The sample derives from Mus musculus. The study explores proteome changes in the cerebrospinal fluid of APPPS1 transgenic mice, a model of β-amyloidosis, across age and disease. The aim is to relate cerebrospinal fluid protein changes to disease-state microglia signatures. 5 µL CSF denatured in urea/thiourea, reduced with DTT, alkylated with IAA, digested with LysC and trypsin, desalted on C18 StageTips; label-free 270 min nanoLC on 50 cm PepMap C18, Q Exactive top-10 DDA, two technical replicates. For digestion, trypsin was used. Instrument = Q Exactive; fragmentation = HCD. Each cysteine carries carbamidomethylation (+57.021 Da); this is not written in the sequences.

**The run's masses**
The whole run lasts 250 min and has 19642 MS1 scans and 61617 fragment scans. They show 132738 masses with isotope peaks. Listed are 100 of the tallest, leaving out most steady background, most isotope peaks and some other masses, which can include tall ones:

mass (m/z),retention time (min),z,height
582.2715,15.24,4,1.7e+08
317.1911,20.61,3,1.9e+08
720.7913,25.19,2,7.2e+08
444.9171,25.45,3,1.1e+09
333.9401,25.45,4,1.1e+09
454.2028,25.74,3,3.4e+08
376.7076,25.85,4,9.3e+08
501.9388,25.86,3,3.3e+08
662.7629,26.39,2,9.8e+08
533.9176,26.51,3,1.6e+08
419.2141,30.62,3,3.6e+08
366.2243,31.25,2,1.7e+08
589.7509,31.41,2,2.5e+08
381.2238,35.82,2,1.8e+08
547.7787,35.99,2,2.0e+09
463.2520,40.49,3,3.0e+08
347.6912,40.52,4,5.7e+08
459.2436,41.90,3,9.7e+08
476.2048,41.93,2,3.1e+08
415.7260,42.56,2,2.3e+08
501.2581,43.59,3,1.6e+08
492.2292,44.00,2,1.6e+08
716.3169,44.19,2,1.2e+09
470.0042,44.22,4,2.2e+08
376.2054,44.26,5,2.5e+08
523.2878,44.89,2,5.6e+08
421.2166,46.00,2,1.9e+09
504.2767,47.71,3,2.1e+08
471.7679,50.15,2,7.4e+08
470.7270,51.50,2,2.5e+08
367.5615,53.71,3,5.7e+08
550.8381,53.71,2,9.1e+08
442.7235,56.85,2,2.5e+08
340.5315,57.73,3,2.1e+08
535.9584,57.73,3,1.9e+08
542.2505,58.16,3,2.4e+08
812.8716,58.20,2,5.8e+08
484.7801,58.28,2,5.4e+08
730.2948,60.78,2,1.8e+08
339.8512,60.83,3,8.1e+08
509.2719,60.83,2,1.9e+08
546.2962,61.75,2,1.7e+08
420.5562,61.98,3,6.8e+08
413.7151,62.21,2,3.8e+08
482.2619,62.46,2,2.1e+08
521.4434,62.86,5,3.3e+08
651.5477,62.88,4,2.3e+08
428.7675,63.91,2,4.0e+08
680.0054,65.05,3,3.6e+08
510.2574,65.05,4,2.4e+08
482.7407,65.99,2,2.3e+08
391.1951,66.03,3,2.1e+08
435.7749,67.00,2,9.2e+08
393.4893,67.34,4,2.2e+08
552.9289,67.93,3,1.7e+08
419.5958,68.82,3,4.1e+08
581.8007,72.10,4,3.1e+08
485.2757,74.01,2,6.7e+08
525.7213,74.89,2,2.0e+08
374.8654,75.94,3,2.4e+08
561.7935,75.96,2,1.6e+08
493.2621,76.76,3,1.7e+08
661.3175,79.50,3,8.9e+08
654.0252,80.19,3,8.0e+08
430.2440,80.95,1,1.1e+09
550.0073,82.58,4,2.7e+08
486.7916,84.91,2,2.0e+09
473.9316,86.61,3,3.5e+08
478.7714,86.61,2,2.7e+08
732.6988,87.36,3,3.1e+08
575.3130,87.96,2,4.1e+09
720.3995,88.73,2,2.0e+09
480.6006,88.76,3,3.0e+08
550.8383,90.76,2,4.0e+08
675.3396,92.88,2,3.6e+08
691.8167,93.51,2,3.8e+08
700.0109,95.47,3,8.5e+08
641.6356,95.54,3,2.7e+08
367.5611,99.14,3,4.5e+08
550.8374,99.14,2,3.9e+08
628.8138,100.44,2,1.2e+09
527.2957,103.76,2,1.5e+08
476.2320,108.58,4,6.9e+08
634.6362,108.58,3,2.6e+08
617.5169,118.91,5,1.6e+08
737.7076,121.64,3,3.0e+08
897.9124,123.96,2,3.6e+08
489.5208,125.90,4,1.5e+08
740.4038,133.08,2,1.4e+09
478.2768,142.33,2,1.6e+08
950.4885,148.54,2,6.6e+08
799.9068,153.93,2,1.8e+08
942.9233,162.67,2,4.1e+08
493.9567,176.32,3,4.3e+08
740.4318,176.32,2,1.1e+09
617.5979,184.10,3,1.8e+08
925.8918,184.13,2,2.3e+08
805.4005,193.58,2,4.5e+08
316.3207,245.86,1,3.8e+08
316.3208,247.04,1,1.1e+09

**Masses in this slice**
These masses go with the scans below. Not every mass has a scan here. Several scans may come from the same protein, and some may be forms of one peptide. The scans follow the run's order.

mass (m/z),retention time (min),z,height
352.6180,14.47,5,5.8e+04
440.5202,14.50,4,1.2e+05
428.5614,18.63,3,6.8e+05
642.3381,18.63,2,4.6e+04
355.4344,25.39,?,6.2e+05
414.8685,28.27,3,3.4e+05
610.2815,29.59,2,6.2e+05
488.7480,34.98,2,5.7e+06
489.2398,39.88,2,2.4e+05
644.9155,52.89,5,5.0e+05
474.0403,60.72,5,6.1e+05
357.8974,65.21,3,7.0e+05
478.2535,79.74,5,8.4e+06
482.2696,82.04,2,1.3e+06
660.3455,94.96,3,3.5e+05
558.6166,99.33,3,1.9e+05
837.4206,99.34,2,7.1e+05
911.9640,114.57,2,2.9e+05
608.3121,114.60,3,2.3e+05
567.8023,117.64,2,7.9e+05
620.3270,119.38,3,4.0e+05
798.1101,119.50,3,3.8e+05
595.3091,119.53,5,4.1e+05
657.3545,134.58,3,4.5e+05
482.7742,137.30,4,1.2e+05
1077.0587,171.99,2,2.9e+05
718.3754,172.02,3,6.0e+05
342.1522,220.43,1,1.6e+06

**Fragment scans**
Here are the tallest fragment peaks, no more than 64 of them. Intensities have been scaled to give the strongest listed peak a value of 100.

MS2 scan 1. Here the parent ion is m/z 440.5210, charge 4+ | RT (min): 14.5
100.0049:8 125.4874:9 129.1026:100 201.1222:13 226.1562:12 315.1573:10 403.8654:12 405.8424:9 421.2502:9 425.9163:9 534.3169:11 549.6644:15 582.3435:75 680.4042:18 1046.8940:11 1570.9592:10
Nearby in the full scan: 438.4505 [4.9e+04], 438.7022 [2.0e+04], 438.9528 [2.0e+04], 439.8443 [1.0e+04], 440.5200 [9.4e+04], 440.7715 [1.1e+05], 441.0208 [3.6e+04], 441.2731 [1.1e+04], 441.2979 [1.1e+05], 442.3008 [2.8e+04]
Peptide candidates: {"LSAKPVPPKPESKPRK": "90%"}
From: High mobility group nucleosome-binding domain-containing protein 3 (Hmgn3, Q9DCB1)
Fragment assignments: {"y1-18": 129.1026, "b2": 201.1222, "y7^2": 421.2502, "y10^2": 582.3435, "b13^2": 680.4042}

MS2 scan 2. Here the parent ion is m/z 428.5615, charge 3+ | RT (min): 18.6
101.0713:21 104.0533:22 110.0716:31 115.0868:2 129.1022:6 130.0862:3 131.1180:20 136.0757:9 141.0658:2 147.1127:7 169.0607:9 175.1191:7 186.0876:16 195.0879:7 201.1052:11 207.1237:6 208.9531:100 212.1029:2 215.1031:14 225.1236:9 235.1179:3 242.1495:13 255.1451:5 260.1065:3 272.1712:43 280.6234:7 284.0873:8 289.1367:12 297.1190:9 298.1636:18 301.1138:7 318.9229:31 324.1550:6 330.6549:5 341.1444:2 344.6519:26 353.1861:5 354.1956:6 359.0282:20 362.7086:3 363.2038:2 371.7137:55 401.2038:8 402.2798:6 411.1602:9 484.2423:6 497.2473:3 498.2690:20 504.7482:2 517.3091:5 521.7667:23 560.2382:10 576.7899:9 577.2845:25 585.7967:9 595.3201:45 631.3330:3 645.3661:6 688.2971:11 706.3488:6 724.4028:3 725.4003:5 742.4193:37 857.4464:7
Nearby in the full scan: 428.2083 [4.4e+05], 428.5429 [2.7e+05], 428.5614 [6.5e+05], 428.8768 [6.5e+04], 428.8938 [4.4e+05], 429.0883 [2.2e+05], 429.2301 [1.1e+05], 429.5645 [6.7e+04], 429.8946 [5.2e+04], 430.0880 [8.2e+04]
Peptide candidates: {"IQGQDPQDRVK": "99%"}
From: C-type mannose receptor 2 (Mrc2, Q64449)
Fragment assignments: {"immonium Q": 101.0713, "y1-18": 129.1022, "y1-17": 130.0862, "y1": 147.1127, "b2-17": 225.1236, "b2": 242.1495, "int GQD": 301.1138, "int QDP": 341.1444, "y6-18^2": 362.7086, "y6-17^2": 363.2038, "y6^2": 371.7137, "y3": 402.2798, "int PQDR": 497.2473, "y4": 517.3091, "y9^2": 521.7667, "y10-18^2": 576.7899, "y10-17^2": 577.2845, "y10^2": 585.7967, "y5": 645.3661, "y6-18": 724.4028, "y6": 742.4193, "y7": 857.4464}
Probable second peptide in the scan: HGPHMQPPEPR, 3+, precursor 428.21. Ions: y1 175.1191, b2 195.0879, y2 272.1712, y4 498.2690, b5 560.2382, y5 595.3201, b6 688.2971

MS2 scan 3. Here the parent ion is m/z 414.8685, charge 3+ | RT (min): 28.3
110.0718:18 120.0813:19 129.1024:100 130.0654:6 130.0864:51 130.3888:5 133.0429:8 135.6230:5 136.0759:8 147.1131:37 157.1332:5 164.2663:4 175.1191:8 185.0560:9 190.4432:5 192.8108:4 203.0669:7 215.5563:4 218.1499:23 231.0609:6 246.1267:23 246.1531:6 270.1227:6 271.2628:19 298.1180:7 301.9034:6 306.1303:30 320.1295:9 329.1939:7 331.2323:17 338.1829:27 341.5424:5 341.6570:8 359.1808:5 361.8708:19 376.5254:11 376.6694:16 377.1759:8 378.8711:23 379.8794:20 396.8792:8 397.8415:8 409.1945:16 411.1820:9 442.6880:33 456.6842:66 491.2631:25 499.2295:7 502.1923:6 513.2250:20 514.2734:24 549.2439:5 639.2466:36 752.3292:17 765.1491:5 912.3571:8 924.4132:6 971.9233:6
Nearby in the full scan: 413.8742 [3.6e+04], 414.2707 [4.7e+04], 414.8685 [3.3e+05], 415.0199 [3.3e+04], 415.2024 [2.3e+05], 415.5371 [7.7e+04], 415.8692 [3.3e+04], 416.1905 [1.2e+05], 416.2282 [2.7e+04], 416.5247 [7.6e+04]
Peptide candidates: {"DDDRHLCLAK": "99%"}
From: Olfactomedin-like protein 3 (Olfml3, Q8BK62)
Fragment assignments: {"immonium H": 110.0718, "y1-18": 129.1024, "y1-17": 130.0864, "immonium C(cam)": 133.0429, "y1": 147.1131, "a2": 203.0669, "y2": 218.1499, "b2": 231.0609, "b5^2": 320.1295, "y3": 331.2323, "y8^3": 338.1829, "y9^3": 376.5254, "b6^2": 376.6694, "prec-17^3": 409.1945, "int HLC": 411.1820, "b7^2": 456.6842, "y4": 491.2631, "b4": 502.1923, "b8^2": 513.2250, "b5": 639.2466, "b6": 752.3292, "b7": 912.3571}

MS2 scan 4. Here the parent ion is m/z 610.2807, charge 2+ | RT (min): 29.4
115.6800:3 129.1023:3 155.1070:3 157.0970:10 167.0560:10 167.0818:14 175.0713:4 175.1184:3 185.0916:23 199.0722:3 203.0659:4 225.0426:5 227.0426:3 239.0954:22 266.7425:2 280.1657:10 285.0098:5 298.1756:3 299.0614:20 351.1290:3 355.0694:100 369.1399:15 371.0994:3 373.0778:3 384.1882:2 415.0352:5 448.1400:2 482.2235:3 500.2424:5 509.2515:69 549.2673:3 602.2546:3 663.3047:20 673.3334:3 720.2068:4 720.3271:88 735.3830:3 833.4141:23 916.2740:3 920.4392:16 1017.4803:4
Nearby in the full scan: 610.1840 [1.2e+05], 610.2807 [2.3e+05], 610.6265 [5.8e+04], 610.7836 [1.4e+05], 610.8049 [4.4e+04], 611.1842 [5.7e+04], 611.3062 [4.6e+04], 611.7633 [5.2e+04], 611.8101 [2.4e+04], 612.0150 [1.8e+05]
Peptide candidates: {"SDPSIGGGESTGR": "99%"}
From: Protein HEG homolog 1 (Heg1, E9Q7X6)
Fragment assignments: {"int PS-28": 157.0970, "int PS-18": 167.0818, "a2": 175.0713, "y1": 175.1184, "int PS": 185.0916, "b2": 203.0659, "int PSI-18": 280.1657, "int PSI": 298.1756, "b4-18": 369.1399, "b5-18": 482.2235, "b5": 500.2424, "y11^2": 509.2515, "y5": 549.2673, "y7": 663.3047, "y8": 720.3271, "y9": 833.4141, "y10": 920.4392, "y11": 1017.4803}

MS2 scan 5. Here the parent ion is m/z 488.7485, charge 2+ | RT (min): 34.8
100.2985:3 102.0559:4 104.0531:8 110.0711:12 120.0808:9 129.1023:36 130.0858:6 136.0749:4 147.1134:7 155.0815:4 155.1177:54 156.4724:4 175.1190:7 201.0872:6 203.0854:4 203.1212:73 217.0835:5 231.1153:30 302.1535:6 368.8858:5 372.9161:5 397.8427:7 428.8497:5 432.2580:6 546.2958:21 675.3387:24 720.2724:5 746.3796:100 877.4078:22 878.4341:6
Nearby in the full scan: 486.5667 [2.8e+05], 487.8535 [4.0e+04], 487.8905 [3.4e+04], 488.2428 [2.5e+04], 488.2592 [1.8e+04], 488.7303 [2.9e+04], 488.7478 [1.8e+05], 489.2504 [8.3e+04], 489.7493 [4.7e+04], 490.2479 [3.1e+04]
Peptide candidates: {"VMAENSIGR": "99%"}
From: Neuronal cell adhesion molecule (Nrcam, Q810U4)
Fragment assignments: {"immonium E": 102.0559, "immonium M": 104.0531, "y1": 175.1190, "int AE": 201.0872, "int MA": 203.0854, "a2": 203.1212, "b2": 231.1153, "b3": 302.1535, "y4": 432.2580, "y5": 546.2958, "y6": 675.3387, "y7": 746.3796, "y8": 877.4078}

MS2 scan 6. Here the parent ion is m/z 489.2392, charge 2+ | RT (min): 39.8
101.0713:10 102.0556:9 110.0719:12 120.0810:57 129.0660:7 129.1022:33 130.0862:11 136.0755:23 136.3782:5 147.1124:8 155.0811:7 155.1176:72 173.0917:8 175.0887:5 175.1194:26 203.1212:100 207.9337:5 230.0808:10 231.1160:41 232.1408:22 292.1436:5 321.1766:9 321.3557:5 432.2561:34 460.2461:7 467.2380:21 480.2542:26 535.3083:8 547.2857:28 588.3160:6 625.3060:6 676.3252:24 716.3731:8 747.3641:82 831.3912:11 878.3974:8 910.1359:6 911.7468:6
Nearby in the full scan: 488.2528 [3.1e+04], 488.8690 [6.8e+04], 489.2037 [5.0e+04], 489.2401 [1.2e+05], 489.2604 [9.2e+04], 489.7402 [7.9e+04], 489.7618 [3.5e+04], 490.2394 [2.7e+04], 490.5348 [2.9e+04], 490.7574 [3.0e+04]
Compared with scan 5, this peptide measures about 0.98 Da heavier. Shared peaks include that scan's b2, y1 and y4. Shifted by that mass: that scan's y5 to 547.2857, y6 to 676.3252, y7 to 747.3641, y8 to 878.3974.
Peptide candidates: {"VMAEN[Deamidated]SIGR": "99%"}
From: Neuronal cell adhesion molecule (Nrcam, Q810U4)
Fragment assignments: {"immonium E": 102.0556, "y1": 175.1194, "a2": 203.1212, "b2": 231.1160, "y2": 232.1408, "y4": 432.2561, "y5": 547.2857, "y6": 676.3252, "y7": 747.3641, "y8": 878.3974}

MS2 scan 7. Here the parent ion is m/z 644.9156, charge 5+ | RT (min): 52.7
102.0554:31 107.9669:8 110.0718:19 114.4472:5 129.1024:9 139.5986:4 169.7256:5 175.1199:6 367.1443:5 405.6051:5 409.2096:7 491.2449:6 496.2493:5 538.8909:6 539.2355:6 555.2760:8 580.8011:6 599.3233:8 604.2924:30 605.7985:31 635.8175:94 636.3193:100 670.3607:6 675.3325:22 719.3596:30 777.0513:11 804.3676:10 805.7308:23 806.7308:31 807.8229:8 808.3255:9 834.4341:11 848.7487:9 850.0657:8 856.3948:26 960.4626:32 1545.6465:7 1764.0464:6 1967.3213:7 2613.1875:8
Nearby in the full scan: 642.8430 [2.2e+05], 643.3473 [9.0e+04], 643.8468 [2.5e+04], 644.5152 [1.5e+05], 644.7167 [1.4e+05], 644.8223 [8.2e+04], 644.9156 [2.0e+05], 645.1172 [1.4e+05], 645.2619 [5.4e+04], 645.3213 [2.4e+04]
Peptide candidates: {"KTSTDAAESSALHPEAGGAGGLTQSSHAAQQPR as its M+2 isotope": "90%"}
From: Protein HEG homolog 1 (Heg1, E9Q7X6)
Fragment assignments: {"immonium E": 102.0554, "immonium H": 110.0718, "y1": 175.1199, "y9^2": 491.2449, "y10^2": 555.2760, "y5": 599.3233, "b6": 604.2924, "y11^2": 605.7985, "y6": 670.3607, "b7": 675.3325, "y14^2": 719.3596, "b8": 804.3676, "y25^3": 805.7308, "y26^3": 848.7487, "y20^2": 960.4626}

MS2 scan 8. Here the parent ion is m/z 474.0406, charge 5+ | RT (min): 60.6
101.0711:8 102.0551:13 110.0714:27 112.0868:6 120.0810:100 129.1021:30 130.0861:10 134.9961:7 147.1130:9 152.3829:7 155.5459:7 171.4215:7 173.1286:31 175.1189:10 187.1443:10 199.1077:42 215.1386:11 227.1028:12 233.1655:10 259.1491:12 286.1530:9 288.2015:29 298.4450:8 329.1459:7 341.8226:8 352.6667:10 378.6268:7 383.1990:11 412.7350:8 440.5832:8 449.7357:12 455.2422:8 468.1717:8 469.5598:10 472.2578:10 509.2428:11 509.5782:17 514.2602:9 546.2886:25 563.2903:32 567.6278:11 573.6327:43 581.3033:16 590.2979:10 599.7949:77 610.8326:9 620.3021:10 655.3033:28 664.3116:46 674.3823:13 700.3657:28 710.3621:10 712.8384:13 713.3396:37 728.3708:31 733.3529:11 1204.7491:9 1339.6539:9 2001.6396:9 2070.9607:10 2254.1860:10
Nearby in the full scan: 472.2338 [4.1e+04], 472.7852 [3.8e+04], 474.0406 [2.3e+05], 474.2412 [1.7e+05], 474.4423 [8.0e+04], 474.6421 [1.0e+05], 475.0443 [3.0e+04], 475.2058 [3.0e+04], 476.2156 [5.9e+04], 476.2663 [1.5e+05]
Peptide candidates: {"ERPPTFLTPEGNESHKEELR": "99%"}
From: Neuronal cell adhesion molecule (Nrcam, Q810U4)
Fragment assignments: {"a1": 102.0551, "immonium H": 110.0714, "immonium R-17": 112.0868, "immonium F": 120.0810, "y1": 175.1189, "int LT-28": 187.1443, "int PT": 199.1077, "int LT": 215.1386, "int PE": 227.1028, "b2": 286.1530, "y2": 288.2015, "b3": 383.1990, "y7^2": 449.7357, "y13^3": 509.2428, "y13^3 isotope": 509.5782, "y8^2": 514.2602, "y4": 546.2886, "b5-18": 563.2903, "b5": 581.3033, "y10^2": 599.7949, "y11-18^2": 655.3033, "y11^2": 664.3116, "y5": 674.3823, "b6-18": 710.3621, "y12^2": 712.8384, "b6": 728.3708, "b12": 1339.6539}

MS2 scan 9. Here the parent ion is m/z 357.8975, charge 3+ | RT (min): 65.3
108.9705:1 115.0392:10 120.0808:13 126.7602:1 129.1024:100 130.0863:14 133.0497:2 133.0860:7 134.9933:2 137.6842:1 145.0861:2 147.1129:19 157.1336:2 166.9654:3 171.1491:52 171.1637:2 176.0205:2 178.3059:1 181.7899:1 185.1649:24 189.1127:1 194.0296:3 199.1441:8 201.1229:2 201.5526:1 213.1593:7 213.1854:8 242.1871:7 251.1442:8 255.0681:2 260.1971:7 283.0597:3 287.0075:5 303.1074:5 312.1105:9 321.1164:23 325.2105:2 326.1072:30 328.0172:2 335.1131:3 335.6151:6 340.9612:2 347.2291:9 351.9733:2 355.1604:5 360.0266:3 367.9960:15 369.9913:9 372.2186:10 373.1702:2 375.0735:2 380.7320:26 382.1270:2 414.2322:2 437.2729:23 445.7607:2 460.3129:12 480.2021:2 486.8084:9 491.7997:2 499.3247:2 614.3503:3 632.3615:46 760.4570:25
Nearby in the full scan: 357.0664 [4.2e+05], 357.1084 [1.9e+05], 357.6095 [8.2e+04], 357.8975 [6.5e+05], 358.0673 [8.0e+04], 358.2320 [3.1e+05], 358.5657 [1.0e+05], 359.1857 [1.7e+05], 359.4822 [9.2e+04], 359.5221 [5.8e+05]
Peptide candidates: {"VVLKGDISLK": "99%"}
From: Di-N-acetylchitobiase (Ctbs, Q8R242)
Fragment assignments: {"y1-18": 129.1024, "y1-17": 130.0863, "y1": 147.1129, "a2": 171.1491, "int VL-28": 185.1649, "b2": 199.1441, "int IS": 201.1229, "int VL": 213.1593, "y2-18": 242.1871, "y2": 260.1971, "y3": 347.2291, "y7-17^2": 372.2186, "int GDIS": 373.1702, "y7^2": 380.7320, "int LKGD": 414.2322, "y8^2": 437.2729, "y4": 460.3129, "y9^2": 486.8084, "y6-18": 614.3503, "y6": 632.3615, "y7": 760.4570}

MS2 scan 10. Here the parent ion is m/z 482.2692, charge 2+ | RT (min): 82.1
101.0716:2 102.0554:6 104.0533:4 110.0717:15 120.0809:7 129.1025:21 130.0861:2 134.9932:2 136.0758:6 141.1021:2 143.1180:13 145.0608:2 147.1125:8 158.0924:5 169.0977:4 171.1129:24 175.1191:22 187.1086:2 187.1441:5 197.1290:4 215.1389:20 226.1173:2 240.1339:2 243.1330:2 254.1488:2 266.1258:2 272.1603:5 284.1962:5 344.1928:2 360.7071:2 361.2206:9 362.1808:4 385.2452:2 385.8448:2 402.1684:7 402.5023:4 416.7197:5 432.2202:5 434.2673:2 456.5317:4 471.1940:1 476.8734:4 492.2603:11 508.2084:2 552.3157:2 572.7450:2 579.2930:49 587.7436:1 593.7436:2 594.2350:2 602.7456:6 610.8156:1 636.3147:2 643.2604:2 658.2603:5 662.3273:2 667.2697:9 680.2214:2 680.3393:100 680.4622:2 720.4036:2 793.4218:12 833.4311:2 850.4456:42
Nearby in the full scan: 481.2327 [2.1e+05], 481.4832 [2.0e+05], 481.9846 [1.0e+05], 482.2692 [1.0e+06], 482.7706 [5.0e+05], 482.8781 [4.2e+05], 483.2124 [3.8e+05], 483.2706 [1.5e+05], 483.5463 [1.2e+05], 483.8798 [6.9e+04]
Peptide candidates: {"LGITSMSVR": "99%"}
From: Protein HEG homolog 1 (Heg1, E9Q7X6)
Fragment assignments: {"immonium M": 104.0533, "a2": 143.1180, "y1-17": 158.0924, "int SV-18": 169.0977, "b2": 171.1129, "y1": 175.1191, "int SV": 187.1086, "int IT-28": 187.1441, "int IT-18": 197.1290, "int IT": 215.1389, "int GIT-18": 254.1488, "int GIT": 272.1603, "b3": 284.1962, "y3-17": 344.1928, "y3": 361.2206, "b4": 385.2452, "y8-18^2": 416.7197, "y4": 492.2603, "y5": 579.2930, "y6-18": 662.3273, "y6": 680.3393, "y7": 793.4218, "y8": 850.4456}

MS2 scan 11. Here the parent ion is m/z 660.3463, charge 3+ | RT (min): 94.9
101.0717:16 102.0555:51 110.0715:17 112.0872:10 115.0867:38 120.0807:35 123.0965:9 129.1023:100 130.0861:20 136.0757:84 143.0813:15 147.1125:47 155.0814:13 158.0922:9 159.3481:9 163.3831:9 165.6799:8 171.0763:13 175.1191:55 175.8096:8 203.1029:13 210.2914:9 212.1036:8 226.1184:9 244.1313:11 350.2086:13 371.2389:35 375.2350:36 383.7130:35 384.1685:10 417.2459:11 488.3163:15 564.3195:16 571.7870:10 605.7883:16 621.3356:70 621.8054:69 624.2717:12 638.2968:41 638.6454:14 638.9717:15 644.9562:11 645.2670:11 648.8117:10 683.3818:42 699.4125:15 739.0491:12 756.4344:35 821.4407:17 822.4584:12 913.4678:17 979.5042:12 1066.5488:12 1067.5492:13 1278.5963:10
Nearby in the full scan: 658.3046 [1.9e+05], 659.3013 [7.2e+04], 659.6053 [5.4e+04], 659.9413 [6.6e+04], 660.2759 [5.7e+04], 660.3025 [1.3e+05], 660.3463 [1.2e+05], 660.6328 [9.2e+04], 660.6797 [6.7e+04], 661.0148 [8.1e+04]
Peptide candidates: {"RITPSQTESGTSLGFLER": "99%"}
From: Protein HEG homolog 1 (Heg1, E9Q7X6)
Fragment assignments: {"immonium Q": 101.0717, "immonium E": 102.0555, "immonium R-17": 112.0872, "immonium F": 120.0807, "y1-17": 158.0922, "y1": 175.1191, "b3": 371.2389, "b7-18^2": 383.7130, "y3": 417.2459, "y4": 564.3195, "y5": 621.3356, "b6": 683.3818, "y7": 821.4407, "b8": 913.4678, "y9": 979.5042, "y10": 1066.5488, "y10 isotope": 1067.5492}

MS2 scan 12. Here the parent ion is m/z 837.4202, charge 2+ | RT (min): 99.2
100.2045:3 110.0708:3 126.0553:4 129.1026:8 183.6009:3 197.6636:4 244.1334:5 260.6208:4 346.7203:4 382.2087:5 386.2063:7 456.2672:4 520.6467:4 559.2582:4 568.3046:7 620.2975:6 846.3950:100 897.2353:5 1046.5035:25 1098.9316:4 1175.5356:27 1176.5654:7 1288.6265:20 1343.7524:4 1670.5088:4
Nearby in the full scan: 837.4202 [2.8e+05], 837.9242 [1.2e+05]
Peptide candidates: {"GVSAALESLPESPSSSR": "90%"}
From: a variant or close relative of Protein HEG homolog 1 (Heg1, E9Q7X6)
Fragment assignments: {"a2": 129.1026, "b3": 244.1334, "b5": 386.2063, "y6": 620.2975, "y8": 846.3950, "y10": 1046.5035, "y11": 1175.5356, "y12": 1288.6265}

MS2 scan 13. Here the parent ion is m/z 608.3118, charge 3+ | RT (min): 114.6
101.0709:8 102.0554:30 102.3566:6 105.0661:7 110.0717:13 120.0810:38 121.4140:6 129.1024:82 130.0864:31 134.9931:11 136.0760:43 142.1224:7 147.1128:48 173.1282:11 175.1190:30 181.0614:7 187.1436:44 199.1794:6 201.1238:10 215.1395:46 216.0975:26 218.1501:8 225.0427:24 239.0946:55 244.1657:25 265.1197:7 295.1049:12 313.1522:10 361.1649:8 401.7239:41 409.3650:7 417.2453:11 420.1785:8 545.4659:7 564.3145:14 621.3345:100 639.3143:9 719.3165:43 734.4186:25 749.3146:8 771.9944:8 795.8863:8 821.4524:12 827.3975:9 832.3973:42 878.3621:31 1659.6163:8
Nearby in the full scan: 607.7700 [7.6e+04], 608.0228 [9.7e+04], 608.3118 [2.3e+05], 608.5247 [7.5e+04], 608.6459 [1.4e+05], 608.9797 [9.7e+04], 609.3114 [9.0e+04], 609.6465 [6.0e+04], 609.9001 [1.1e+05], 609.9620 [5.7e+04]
Compared with scan 11, the neutral mass is about 156.10 Da lighter. Recurring here: scan 11's y1, y3, y4, y5 and y7. Shifted by that mass: scan 11's b3 to 215.1395 (b2 here).
Peptide candidates: {"ITPSQTESGTSLGFLER": "90%"}
From: Protein HEG homolog 1 (Heg1, E9Q7X6)
Fragment assignments: {"immonium Q": 101.0709, "immonium E": 102.0554, "immonium F": 120.0810, "y1": 175.1190, "a2": 187.1436, "b2": 215.1395, "int PSQ": 313.1522, "y3": 417.2453, "y4": 564.3145, "y5": 621.3345, "y6": 734.4186, "y15-18^2": 795.8863, "y7": 821.4524}

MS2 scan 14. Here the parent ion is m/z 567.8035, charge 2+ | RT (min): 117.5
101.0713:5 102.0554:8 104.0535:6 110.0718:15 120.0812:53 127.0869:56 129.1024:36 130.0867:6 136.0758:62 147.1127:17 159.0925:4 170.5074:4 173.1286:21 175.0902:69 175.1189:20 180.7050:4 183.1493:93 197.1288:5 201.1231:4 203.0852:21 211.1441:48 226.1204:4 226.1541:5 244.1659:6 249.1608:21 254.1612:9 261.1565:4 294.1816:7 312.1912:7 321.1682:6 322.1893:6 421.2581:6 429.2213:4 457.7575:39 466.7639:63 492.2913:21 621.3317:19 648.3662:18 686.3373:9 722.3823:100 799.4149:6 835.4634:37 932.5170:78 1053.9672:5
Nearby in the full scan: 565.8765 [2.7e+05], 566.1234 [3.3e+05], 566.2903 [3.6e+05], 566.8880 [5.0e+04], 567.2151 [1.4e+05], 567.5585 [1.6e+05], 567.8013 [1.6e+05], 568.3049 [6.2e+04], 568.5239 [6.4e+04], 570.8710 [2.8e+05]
Peptide candidates: {"AMPLTEAVFR": "99%"}
From: Protein HEG homolog 1 (Heg1, E9Q7X6)
Fragment assignments: {"immonium E": 102.0554, "immonium M": 104.0535, "immonium F": 120.0812, "a2": 175.0902, "y1": 175.1189, "int PL-28": 183.1493, "b2": 203.0852, "int PL": 211.1441, "int PLT-18": 294.1816, "int PLT": 312.1912, "y2": 322.1893, "y3": 421.2581, "y8-18^2": 457.7575, "y8^2": 466.7639, "y4": 492.2913, "y5": 621.3317, "y6": 722.3823, "y7": 835.4634, "y8": 932.5170}

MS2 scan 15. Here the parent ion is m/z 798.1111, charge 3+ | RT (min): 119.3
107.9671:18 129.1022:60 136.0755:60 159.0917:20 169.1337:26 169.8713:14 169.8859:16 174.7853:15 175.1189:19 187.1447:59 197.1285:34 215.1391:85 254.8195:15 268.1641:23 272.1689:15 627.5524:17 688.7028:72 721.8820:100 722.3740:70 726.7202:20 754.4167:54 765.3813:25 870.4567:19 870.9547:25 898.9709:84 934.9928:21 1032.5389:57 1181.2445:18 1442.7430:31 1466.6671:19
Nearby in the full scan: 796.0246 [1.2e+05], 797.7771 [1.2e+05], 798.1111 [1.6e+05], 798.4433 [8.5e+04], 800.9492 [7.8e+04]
Peptide candidates: {"TLLPVAGPLSPPGAGHTAPGPGVATR as its M+1 isotope": "90%"}
From: Protein HEG homolog 1 (Heg1, E9Q7X6)
Fragment assignments: {"y1": 175.1189, "a2": 187.1447, "b2-18": 197.1285, "b2": 215.1391, "int PVA": 268.1641, "y23^3": 688.7028, "y16^2": 721.8820, "y8": 754.4167, "y17^2": 765.3813, "y19^2": 870.4567, "y19^2 isotope": 870.9547, "y20^2": 898.9709, "y23^2": 1032.5389, "y16": 1442.7430}

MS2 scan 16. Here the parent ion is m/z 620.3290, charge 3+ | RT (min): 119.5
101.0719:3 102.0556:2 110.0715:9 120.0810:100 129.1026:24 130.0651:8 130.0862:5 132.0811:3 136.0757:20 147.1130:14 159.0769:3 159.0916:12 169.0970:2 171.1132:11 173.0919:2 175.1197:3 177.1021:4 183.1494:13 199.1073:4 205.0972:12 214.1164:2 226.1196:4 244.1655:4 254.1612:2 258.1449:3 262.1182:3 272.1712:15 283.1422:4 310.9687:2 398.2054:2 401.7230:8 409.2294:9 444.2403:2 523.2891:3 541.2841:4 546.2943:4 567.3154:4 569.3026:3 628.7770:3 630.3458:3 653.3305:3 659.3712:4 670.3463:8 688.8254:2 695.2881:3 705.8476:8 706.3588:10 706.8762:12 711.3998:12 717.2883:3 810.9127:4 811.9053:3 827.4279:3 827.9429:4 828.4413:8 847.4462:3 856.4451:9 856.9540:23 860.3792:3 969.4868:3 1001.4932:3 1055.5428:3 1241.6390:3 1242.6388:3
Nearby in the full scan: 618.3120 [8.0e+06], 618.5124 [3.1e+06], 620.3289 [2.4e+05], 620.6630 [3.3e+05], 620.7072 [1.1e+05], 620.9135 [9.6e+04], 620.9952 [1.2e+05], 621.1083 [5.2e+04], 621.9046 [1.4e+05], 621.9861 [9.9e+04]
Peptide candidates: {"FGGSVGLWTKDPLGPAEK": "85%"}
From: a variant or close relative of Olfactomedin-like protein 3 (Olfml3, Q8BK62)
Fragment assignments: {"immonium E": 102.0556, "immonium F": 120.0810, "y1-18": 129.1026, "y1-17": 130.0862, "y1": 147.1130, "immonium W": 159.0916, "a2": 177.1021, "b2": 205.0972, "y4-17^2": 214.1164, "int GPA": 226.1196, "y2-18": 258.1449, "b3": 262.1182, "y4": 444.2403, "y7": 711.3998, "y16^2": 827.9429, "y16^2 isotope": 828.4413, "y17-18^2": 847.4462, "y17^2": 856.4451, "y11": 1241.6390, "y11 isotope": 1242.6388}

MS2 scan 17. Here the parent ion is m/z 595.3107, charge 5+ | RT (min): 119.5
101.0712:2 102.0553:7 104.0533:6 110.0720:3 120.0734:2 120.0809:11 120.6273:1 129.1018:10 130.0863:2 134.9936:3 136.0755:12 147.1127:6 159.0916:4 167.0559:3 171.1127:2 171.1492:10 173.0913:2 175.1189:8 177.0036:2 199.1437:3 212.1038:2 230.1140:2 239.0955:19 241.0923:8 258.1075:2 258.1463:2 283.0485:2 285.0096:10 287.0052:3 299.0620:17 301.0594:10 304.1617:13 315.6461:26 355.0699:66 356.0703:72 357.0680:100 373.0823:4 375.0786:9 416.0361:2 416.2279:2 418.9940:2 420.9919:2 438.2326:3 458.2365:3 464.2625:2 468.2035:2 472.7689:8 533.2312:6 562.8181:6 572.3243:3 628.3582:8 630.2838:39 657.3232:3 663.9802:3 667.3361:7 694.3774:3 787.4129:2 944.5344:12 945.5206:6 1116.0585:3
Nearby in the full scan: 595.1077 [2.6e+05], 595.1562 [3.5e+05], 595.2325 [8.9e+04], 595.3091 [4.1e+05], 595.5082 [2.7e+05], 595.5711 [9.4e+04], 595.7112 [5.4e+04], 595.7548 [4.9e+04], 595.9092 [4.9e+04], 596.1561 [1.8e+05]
Peptide candidates: {"VKHDHTLIPTIMWLKDNGELPNDER as its M+1 isotope": "85%"}
From: Neuronal cell adhesion molecule (Nrcam, Q810U4)
Fragment assignments: {"immonium E": 102.0553, "immonium M": 104.0533, "immonium H": 110.0720, "immonium W": 159.0916, "y1": 175.1189, "y2": 304.1617, "y5^2": 315.6461, "b7^2": 416.2279, "b8^2": 472.7689, "y4": 533.2312, "b10-18^2": 562.8181, "b11^2": 628.3582, "y5": 630.2838, "b8": 944.5344}

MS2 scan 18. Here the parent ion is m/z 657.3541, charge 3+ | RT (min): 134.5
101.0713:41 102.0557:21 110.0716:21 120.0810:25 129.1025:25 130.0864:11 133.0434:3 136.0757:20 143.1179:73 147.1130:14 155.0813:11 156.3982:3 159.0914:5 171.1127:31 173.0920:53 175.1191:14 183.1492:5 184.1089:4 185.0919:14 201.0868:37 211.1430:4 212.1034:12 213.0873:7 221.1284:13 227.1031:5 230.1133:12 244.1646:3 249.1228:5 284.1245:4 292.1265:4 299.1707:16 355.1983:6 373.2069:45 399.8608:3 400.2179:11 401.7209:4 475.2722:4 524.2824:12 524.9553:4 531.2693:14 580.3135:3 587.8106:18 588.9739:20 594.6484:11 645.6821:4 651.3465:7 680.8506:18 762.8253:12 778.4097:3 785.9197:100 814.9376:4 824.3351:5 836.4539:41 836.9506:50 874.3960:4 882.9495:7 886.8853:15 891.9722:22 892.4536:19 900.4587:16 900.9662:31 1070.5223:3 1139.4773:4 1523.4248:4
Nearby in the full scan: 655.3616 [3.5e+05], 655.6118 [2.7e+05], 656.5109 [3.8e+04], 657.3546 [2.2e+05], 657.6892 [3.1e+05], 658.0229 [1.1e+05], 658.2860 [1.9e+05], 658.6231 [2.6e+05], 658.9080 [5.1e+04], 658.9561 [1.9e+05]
Peptide candidates: {"GLQTPLWIGLASEEGSRR": "90%"}
From: C-type mannose receptor 2 (Mrc2, Q64449)
Fragment assignments: {"immonium Q": 101.0713, "immonium E": 102.0557, "a2": 143.1179, "immonium W": 159.0914, "b2": 171.1127, "y1": 175.1191, "b3": 299.1707, "b4": 400.2179, "y4": 475.2722, "y10^2": 531.2693, "y11^2": 587.8106, "prec-18^3": 651.3465, "y12^2": 680.8506, "y14^2": 785.9197, "y8-17": 874.3960}

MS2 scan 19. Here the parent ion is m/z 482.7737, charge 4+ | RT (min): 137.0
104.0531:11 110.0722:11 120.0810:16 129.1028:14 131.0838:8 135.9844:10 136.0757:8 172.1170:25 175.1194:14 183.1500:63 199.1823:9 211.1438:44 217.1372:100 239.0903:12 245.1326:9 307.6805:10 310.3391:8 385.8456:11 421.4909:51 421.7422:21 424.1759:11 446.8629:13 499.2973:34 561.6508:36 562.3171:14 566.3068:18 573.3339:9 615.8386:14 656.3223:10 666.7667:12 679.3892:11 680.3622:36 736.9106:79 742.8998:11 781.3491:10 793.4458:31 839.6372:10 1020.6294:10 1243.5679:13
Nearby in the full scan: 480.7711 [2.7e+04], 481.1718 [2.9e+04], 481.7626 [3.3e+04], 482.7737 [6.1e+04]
Peptide candidates: {"MLPLLEVAEKERETLR as its M+1 isotope": "90%"}
From: Olfactomedin-like protein 3 (Olfml3, Q8BK62)
Fragment assignments: {"immonium M": 104.0531, "y1": 175.1194, "int LP-28": 183.1500, "int LP": 211.1438, "a2": 217.1372, "b2": 245.1326, "y14^4": 421.4909, "y14^4 isotope": 421.7422, "y14^3": 561.6508, "y9^2": 566.3068, "y10^2": 615.8386, "b6-18": 679.3892, "y11^2": 680.3622, "y12^2": 736.9106, "y13^2": 793.4458}

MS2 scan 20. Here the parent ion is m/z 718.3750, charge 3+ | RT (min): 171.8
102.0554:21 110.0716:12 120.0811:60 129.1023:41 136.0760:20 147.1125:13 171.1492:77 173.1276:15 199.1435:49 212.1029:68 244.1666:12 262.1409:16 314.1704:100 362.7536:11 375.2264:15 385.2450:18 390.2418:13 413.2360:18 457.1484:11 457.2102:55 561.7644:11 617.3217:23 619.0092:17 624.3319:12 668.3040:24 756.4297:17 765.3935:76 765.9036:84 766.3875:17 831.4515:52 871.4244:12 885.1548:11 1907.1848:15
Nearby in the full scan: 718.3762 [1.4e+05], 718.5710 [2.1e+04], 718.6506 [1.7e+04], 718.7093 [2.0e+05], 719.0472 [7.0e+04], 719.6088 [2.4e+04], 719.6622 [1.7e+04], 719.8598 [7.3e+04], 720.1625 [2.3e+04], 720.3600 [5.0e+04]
Peptide candidates: {"VVDVPNPPFDLELTNQLDK": "99%"}
From: a variant or close relative of Neuronal cell adhesion molecule (Nrcam, Q810U4)
Fragment assignments: {"immonium E": 102.0554, "immonium F": 120.0811, "y1-18": 129.1023, "y1": 147.1125, "a2": 171.1492, "b2": 199.1435, "int PN": 212.1029, "y2": 262.1409, "b3": 314.1704, "y3": 375.2264, "a4": 385.2450, "b4": 413.2360, "int PPFD": 457.2102, "y5": 617.3217, "b6": 624.3319, "int PNPPFD": 668.3040, "y13^2": 765.3935, "y7": 831.4515}

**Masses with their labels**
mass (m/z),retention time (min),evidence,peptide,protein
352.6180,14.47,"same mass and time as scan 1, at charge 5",LSAKPVPPKPESKPRK,Hmgn3
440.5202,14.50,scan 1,LSAKPVPPKPESKPRK,Hmgn3
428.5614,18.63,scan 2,IQGQDPQDRVK,Mrc2
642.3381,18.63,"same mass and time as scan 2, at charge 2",IQGQDPQDRVK,Mrc2
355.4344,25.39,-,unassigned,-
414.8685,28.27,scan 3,DDDRHLCLAK,Olfml3
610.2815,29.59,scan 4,SDPSIGGGESTGR,Heg1
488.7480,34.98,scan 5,VMAENSIGR,Nrcam
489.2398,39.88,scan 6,VMAEN[Deamidated]SIGR,Nrcam
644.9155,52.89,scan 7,KTSTDAAESSALHPEAGGAGGLTQSSHAAQQPR as its M+2 isotope,Heg1
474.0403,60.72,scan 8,ERPPTFLTPEGNESHKEELR,Nrcam
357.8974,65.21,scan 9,VVLKGDISLK,Ctbs
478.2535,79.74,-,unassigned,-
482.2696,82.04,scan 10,LGITSMSVR,Heg1
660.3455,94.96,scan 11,RITPSQTESGTSLGFLER,Heg1
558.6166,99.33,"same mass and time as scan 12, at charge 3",GVSAALESLPESPSSSR,a variant or close relative of Heg1
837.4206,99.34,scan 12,GVSAALESLPESPSSSR,a variant or close relative of Heg1
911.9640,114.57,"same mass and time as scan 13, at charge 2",ITPSQTESGTSLGFLER,Heg1
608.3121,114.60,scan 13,ITPSQTESGTSLGFLER,Heg1
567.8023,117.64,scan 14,AMPLTEAVFR,Heg1
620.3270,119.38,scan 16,FGGSVGLWTKDPLGPAEK,a variant or close relative of Olfml3
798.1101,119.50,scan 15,TLLPVAGPLSPPGAGHTAPGPGVATR as its M+1 isotope,Heg1
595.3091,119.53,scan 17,VKHDHTLIPTIMWLKDNGELPNDER as its M+1 isotope,Nrcam
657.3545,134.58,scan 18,GLQTPLWIGLASEEGSRR,Mrc2
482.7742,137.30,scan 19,MLPLLEVAEKERETLR as its M+1 isotope,Olfml3
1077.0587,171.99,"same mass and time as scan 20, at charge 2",VVDVPNPPFDLELTNQLDK,a variant or close relative of Nrcam
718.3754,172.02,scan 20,VVDVPNPPFDLELTNQLDK,a variant or close relative of Nrcam
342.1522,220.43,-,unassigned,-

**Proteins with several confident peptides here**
- Scans 2 and 18: 2 peptides of C-type mannose receptor 2 (Mrc2, Q64449). These scans cover residues 985-995 and 1177-1194 of its 1479 residues.
- Scans 3, 16 and 19: 3 peptides of Olfactomedin-like protein 3 (Olfml3, Q8BK62) or of its close relatives.
- Scans 4, 7, 10, 11, 12, 13, 14 and 15: 8 peptides of Protein HEG homolog 1 (Heg1, E9Q7X6) or of its close relatives.
- Scans 5, 6, 8, 17 and 20: 4 peptides of Neuronal cell adhesion molecule (Nrcam, Q810U4) or of its close relatives.